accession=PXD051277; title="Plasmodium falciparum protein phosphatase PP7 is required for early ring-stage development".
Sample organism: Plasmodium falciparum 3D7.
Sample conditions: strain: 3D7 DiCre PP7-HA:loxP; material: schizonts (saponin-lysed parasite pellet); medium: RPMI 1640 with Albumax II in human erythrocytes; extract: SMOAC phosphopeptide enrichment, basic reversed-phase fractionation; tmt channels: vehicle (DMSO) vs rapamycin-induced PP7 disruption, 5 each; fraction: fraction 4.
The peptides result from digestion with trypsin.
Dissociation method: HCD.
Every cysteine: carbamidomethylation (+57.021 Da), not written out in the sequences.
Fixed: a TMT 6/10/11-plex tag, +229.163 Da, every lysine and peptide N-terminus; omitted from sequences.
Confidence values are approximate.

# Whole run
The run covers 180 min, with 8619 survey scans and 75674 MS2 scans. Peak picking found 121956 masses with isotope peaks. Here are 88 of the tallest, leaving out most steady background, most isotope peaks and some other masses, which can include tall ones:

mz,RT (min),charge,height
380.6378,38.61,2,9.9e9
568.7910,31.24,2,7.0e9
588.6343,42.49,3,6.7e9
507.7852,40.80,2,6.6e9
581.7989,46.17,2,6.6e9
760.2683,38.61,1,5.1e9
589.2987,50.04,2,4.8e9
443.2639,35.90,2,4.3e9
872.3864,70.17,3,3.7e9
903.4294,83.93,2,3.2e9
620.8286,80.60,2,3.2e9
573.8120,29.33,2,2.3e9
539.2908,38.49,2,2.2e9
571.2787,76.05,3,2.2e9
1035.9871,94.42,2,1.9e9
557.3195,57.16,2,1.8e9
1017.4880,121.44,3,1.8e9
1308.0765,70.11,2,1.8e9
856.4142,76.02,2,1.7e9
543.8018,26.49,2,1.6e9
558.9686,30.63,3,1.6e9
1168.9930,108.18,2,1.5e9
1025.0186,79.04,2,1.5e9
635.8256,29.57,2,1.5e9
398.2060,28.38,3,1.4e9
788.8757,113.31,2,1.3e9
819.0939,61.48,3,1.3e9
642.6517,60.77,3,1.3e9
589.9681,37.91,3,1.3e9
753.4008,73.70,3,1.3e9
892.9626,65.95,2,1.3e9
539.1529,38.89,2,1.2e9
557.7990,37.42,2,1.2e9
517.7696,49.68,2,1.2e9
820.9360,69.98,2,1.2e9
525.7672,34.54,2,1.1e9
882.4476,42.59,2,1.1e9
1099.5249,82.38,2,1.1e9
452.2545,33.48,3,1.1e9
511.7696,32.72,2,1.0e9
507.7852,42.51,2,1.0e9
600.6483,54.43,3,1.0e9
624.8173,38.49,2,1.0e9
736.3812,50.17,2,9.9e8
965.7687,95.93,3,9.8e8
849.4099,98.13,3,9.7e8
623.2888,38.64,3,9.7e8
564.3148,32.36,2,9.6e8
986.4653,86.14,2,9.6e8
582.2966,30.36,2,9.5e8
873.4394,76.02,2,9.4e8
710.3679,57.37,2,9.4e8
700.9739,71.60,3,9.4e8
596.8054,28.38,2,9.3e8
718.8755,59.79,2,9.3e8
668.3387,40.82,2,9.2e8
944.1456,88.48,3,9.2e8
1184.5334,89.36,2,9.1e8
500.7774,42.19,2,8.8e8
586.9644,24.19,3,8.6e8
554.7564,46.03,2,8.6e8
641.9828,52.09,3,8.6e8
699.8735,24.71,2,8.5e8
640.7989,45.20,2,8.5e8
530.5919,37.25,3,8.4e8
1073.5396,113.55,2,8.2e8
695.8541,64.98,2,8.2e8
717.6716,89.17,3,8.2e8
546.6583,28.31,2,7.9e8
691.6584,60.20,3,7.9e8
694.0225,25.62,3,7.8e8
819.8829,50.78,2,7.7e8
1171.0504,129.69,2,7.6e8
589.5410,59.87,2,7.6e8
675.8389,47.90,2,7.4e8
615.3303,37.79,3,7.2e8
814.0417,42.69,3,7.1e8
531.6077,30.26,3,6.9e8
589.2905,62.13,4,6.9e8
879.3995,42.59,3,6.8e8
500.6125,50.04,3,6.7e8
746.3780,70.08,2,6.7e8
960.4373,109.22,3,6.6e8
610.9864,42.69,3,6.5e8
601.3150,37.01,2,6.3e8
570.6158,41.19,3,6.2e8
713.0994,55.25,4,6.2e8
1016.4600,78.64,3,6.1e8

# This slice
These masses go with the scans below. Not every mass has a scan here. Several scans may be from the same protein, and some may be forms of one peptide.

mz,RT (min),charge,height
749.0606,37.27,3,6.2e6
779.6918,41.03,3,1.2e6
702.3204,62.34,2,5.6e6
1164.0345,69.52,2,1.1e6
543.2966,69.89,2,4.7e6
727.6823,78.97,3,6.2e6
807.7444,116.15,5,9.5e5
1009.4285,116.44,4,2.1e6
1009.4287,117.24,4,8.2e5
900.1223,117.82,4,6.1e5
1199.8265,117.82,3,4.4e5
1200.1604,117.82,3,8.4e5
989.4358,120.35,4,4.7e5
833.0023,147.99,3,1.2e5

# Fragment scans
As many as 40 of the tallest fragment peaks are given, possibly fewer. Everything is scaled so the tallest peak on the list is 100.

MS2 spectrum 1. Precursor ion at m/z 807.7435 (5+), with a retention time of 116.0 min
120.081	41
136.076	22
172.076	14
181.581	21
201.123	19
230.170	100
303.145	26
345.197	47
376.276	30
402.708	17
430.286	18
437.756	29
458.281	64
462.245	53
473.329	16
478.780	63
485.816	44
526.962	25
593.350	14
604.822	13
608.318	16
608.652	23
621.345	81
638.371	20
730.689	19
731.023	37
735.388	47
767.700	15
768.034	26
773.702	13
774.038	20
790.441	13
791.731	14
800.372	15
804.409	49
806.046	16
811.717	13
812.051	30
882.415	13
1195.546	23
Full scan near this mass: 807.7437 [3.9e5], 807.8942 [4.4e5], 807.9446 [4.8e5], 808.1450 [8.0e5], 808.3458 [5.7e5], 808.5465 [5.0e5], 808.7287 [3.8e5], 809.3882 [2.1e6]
Annotated peaks: tag ion (230.170), b3 (621.345), b2 (458.281), y5 2+ (478.780), b5-H3PO4 (804.409), b4 (735.388), b1 (345.197), immonium F (120.081), y1 (376.276), y10 3+ (526.962), b8-H3PO4 (1195.546), y12 3+ iso1 (608.652), immonium Y (136.076), a2 (430.286), y12 3+ (608.318), a3 (593.350), y7 2+ (604.822)
ID: DLYNS(ph)FEDLNES(ph)S(ph)NDEDTLRHDNYFRK [50%] / DLYNS(ph)FEDLNES(ph)SNDEDT(ph)LRHDNYFRK [15%] / DLYNS(ph)FEDLNESS(ph)NDEDT(ph)LRHDNYFRK [15%] / other [20%]
The fragments leave the site open.

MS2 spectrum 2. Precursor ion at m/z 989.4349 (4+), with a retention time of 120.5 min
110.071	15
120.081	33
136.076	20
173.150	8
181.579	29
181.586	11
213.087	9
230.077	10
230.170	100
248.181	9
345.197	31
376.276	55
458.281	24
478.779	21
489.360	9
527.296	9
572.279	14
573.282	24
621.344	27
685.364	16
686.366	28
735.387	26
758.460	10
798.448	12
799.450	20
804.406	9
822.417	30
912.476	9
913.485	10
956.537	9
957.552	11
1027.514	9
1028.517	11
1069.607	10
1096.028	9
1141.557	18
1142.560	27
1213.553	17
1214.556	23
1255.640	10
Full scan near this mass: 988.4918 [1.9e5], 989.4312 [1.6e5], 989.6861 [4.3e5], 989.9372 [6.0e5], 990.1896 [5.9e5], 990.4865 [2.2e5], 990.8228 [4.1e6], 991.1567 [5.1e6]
Annotated peaks: tag ion (230.170), y1 (376.276), immonium F (120.081), b1 (345.197), b5 (822.417), b3 (621.344), b4 (735.387), b2 (458.281), b8 iso1 (1214.556), y5 2+ (478.779), immonium Y (136.076), b8 (1213.553), immonium H (110.071), ND internal (230.077), b5-H2O (804.406)
ID: DLYNSFEDLNES(ph)S(ph)NDEDTLRHDNYFRK [60%] / DLYNSFEDLNES(ph)SNDEDT(ph)LRHDNYFRK [10%] / DLYNSFEDLNESS(ph)NDEDT(ph)LRHDNYFRK [10%] / other [20%]
The fragments leave the site open.

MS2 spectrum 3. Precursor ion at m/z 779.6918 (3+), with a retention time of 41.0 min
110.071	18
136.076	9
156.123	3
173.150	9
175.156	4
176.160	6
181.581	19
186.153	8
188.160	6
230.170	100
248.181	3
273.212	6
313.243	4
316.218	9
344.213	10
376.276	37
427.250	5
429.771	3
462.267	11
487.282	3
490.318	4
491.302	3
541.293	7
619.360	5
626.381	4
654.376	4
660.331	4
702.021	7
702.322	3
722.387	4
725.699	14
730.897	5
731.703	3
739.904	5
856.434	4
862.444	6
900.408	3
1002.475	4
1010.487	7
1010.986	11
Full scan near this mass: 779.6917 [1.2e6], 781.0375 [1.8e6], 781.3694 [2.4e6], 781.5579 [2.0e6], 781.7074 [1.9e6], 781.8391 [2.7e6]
Annotated peaks: tag ion (230.170), y1 (376.276), b1 (344.213), a1 (316.218), b3-CH4SO (541.293), y5 (862.444), y3 (619.360), b2-CH4SO (427.250), b6-CH4SO (856.434), y9-H3PO4 2+ (660.331), b4-CH4SO (654.376), y2 (491.302)
ID: NM(ox)NISDS(ph)TMRNEQDK [50%] / NM(ox)NISDST(ph)MRNEQDK [30%] / NM(ox)NIS(ph)DSTMRNEQDK [5%]
The fragments leave the site open.

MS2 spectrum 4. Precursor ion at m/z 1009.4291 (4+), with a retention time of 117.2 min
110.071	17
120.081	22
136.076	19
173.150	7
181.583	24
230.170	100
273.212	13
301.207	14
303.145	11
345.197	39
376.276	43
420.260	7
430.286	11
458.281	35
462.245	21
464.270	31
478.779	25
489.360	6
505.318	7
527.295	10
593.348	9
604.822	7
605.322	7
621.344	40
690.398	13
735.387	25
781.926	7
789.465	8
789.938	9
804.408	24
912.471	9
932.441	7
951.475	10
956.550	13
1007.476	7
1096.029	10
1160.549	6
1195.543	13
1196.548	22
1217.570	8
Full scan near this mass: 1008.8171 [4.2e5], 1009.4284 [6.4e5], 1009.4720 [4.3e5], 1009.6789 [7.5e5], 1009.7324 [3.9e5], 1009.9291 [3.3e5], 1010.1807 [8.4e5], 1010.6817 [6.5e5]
Annotated peaks: tag ion (230.170), y1 (376.276), b3 (621.344), b1 (345.197), b2 (458.281), y5 2+ (478.779), b4 (735.387), b5-H3PO4 (804.408), immonium F (120.081), immonium Y (136.076), immonium H (110.071), b8-H3PO4 (1195.543), y5 (956.550), a2 (430.286), b6-H3PO4 (951.475), a3 (593.348), y10 2+ (789.938), y7 2+ iso1 (605.322), y7 2+ (604.822)
ID: DLYNS(ph)FEDLNES(ph)S(ph)NDEDTLRHDNYFRK [85%] / other [15%]

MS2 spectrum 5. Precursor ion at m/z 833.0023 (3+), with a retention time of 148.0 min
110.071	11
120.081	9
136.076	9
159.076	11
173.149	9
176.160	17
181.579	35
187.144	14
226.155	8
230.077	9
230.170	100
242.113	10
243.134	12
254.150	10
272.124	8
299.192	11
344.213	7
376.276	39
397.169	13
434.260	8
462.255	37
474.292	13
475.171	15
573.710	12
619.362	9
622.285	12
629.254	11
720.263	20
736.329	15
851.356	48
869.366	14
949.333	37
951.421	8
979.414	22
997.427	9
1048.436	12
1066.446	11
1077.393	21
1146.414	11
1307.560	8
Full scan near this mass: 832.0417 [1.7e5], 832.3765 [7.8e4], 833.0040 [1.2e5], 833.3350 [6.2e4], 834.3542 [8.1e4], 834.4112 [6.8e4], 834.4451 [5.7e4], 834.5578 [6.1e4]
Annotated peaks: tag ion (230.170), y1 (376.276), y14 2+ (1077.393), y3 (619.362), b1 (344.213)
ID: NM(ox)NIS(ph)DS(ph)T(ph)MRNEQDK [20%] / NMNIS(ph)DS(ph)T(ph)M(ox)RNEQDK [15%] / other [65%]
The fragments leave the site open.

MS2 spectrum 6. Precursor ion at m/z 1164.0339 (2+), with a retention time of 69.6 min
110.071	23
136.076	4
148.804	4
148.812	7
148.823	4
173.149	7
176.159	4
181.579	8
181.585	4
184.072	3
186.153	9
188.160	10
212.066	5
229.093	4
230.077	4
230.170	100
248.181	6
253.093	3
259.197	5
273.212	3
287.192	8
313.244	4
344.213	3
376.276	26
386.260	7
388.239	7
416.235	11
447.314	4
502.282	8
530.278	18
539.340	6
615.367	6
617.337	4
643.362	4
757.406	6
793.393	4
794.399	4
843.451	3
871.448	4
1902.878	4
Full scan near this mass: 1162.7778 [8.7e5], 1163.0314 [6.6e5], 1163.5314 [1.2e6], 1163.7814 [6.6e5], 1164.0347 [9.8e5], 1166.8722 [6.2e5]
Annotated peaks: tag ion (230.170), y1 (376.276), b3 (530.278), b2 (416.235), a3 (502.282), b1 (287.192), a2 (388.239), y2 (539.340), a4 (615.367), b5 (757.406), a1 (259.197), b4 (643.362), b6 (871.448), immonium Y (136.076), a6 (843.451)
ID: GENINNM(ox)SNS(ph)LCQYK isolated at M+1 [50%] / GENINNM(ox)S(ph)NSLCQYK isolated at M+1 [40%]
The fragments leave the site open.

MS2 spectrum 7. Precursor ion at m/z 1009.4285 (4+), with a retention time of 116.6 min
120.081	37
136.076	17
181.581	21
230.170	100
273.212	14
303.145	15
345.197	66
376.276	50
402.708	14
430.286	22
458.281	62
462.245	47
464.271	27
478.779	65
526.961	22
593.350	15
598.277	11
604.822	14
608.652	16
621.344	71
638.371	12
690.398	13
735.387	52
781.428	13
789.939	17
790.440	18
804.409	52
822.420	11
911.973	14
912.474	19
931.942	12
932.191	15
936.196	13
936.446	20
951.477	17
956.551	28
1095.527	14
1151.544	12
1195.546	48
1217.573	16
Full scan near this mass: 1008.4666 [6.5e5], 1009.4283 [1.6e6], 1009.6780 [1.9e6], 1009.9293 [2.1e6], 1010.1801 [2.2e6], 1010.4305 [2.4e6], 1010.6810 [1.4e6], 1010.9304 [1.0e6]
Same precursor as scan 4. Shared peaks include that scan's b2, b3, b4, y1, y5, y5 2+, y7 2+ and y10 2+.
Annotated peaks: tag ion (230.170), b3 (621.344), b1 (345.197), y5 2+ (478.779), b2 (458.281), b4 (735.387), b5-H3PO4 (804.409), y1 (376.276), b8-H3PO4 (1195.546), immonium F (120.081), y5 (956.551), a2 (430.286), y10 3+ (526.961), y12 2+ iso1 (912.474), y10 2+ iso1 (790.440), b6-H3PO4 (951.477), y10 2+ (789.939), immonium Y (136.076), a3 (593.350), y12 2+ (911.973), y7 2+ (604.822), y10-NH3 2+ (781.428)
ID: DLYNS(ph)FEDLNES(ph)S(ph)NDEDTLRHDNYFRK [70%] / other [30%]

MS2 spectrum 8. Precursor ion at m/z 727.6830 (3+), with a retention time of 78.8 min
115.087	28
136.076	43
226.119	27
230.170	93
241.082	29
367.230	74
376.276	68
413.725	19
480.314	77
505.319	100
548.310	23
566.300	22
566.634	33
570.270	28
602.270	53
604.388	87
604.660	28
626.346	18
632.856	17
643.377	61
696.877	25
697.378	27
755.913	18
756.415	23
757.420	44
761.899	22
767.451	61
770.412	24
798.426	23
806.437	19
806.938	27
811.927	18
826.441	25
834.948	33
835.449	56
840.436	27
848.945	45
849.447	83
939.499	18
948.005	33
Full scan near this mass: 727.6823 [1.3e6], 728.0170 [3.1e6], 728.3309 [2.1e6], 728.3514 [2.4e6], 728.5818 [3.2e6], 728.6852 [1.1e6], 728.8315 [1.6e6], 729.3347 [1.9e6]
Annotated peaks: y2 (505.319), tag ion (230.170), y3 (604.388), b2 (480.314), b1 (367.230), y1 (376.276), b3 (643.377), y4 (767.451), b8-H3PO4 2+ (602.270), b4 (757.420), immonium Y (136.076), b5-H3PO4 (826.441), b5-H3PO4 2+ (413.725)
ID: HIYNS(ph)M(ox)DDLYVEK [99%]

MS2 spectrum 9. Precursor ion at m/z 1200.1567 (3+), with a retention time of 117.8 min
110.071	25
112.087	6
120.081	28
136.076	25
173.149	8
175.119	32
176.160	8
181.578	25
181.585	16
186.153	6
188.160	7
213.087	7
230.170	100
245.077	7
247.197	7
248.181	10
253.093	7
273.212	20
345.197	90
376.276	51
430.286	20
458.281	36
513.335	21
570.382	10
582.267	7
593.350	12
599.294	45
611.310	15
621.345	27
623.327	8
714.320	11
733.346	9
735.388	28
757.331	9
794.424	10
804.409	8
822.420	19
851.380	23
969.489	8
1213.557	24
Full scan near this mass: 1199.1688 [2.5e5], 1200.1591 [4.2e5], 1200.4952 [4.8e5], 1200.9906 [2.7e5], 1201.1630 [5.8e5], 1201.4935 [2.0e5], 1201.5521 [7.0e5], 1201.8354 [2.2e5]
Annotated peaks: tag ion (230.170), b1 (345.197), y4 (599.294), b2 (458.281), y1 (175.119), b4 (735.388), immonium F (120.081), b3 (621.345), immonium H (110.071), immonium Y (136.076), b8 (1213.557), y6 (851.380), a2 (430.286), b5 (822.420), y9 2+ (611.310), a3 (593.350), y5 (714.320), a5 (794.424), y11 2+ (733.346), b6 (969.489), b5-H2O (804.409), y4-NH3 (582.267), HD internal (253.093), ED internal (245.077), immonium R-NH3 (112.087)
ID: DLYNSFEDLNES(ph)S(ph)N(deam)DEDTLRHDNYFR [40%] / DLYNSFEDLN(deam)ES(ph)S(ph)NDEDTLRHDNYFR [30%] / DLYNSFEDLNES(ph)S(ph)NDEDTLRHDNYFR isolated at M+1 [20%]
A deamidated peptide is hard to tell from a heavier isotope of the unmodified one.

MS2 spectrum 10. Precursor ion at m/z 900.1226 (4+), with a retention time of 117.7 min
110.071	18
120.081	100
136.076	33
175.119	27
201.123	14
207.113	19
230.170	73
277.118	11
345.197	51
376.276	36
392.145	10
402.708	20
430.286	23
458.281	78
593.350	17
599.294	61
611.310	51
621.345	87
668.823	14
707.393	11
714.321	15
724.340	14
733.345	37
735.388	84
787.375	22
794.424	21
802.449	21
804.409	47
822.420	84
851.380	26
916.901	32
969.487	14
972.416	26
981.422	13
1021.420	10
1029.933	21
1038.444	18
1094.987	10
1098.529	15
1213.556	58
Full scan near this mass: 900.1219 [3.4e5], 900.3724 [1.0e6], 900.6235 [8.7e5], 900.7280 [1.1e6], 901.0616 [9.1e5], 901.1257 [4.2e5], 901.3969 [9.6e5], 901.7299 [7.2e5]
Relative to scan 4, the neutral mass is about 437.23 Da lighter. Recurring here: scan 4's b1, b2, b3 and b4.
Annotated peaks: immonium F (120.081), b3 (621.345), b5 (822.420), b4 (735.388), b2 (458.281), tag ion (230.170), y4 (599.294), b8 (1213.556), b1 (345.197), y9 2+ (611.310), b5-H2O (804.409), y11 2+ (733.345), immonium Y (136.076), y1 (175.119), y6 (851.380), a2 (430.286), a5 (794.424), immonium H (110.071), a3 (593.350), y5 (714.321), b7 (1098.529), y11-H2O 2+ (724.340), b6 (969.487), y10 2+ (668.823), FE internal (277.118), a4 (707.393), FED internal (392.145)
ID: DLYNSFEDLNES(ph)S(ph)NDEDTLRHDNYFR [99%]

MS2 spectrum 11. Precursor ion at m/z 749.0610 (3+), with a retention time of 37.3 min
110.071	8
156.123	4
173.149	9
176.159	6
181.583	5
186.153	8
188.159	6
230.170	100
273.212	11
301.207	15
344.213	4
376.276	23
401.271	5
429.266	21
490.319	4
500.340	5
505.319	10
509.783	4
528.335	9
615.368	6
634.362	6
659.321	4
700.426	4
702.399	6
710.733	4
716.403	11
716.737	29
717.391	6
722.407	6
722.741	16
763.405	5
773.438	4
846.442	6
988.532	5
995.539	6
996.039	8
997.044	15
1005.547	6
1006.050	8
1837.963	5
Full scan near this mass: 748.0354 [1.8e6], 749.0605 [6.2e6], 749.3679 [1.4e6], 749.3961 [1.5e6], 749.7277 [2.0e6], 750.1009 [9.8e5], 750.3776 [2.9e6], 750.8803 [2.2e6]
Annotated peaks: tag ion (230.170), y1 (376.276), b2 (429.266), b1 (301.207), parent-H3PO4 3+ (716.403), a1 (273.212), y2 (505.319), b3 (528.335), b4 (615.368), y5-H3PO4 (846.442), b5 (702.399), y3 (634.362), a3 (500.340), y4 (763.405), a2 (401.271), b6 (773.438)
ID: AQVSSAGNKT(ph)EEEK [99%]

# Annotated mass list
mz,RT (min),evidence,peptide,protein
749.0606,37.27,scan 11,AQVSSAGNKT(ph)EEEK,"AP2 domain transcription factor, putative (C6KSY0)"
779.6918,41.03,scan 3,NM(ox)NISDS(ph)TMRNEQDK (site uncertain),"AP2 domain transcription factor, putative (C6KSY0)"
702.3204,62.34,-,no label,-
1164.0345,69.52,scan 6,GENINNM(ox)SNS(ph)LCQYK isolated at M+1 (site uncertain),"AP2 domain transcription factor, putative (C6KSY0)"
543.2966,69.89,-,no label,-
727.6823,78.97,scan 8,HIYNS(ph)M(ox)DDLYVEK,"AP2 domain transcription factor, putative (C6KSY0)"
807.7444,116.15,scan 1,DLYNS(ph)FEDLNES(ph)S(ph)NDEDTLRHDNYFRK (only a guess),"AP2 domain transcription factor, putative (C6KSY0), if the peptide is right"
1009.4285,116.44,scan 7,DLYNS(ph)FEDLNES(ph)S(ph)NDEDTLRHDNYFRK (uncertain),"AP2 domain transcription factor, putative (C6KSY0), if the peptide is right"
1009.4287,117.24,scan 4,DLYNS(ph)FEDLNES(ph)S(ph)NDEDTLRHDNYFRK,"AP2 domain transcription factor, putative (C6KSY0)"
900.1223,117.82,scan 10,DLYNSFEDLNES(ph)S(ph)NDEDTLRHDNYFR,"AP2 domain transcription factor, putative (C6KSY0)"
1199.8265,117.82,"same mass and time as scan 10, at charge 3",DLYNSFEDLNES(ph)S(ph)NDEDTLRHDNYFR,"AP2 domain transcription factor, putative (C6KSY0)"
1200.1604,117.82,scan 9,DLYNSFEDLNES(ph)S(ph)N(deam)DEDTLRHDNYFR (uncertain),"AP2 domain transcription factor, putative (C6KSY0)"
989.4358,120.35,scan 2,DLYNSFEDLNES(ph)S(ph)NDEDTLRHDNYFRK (site uncertain),"AP2 domain transcription factor, putative (C6KSY0)"
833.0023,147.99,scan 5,NM(ox)NIS(ph)DS(ph)T(ph)MRNEQDK (only a guess),"AP2 domain transcription factor, putative (C6KSY0), if the peptide is right"

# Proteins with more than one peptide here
- Scans 2, 3, 4, 6, 8, 9, 10 and 11: 6 peptides of AP2 domain transcription factor, putative (PF3D7_0613800, C6KSY0). These scans cover residues 1760-1774, 1878-1890, 2425-2439, 2822-2848 and 2947-2960 of its 4109 residues. Scans 1, 5 and 7 may belong here too.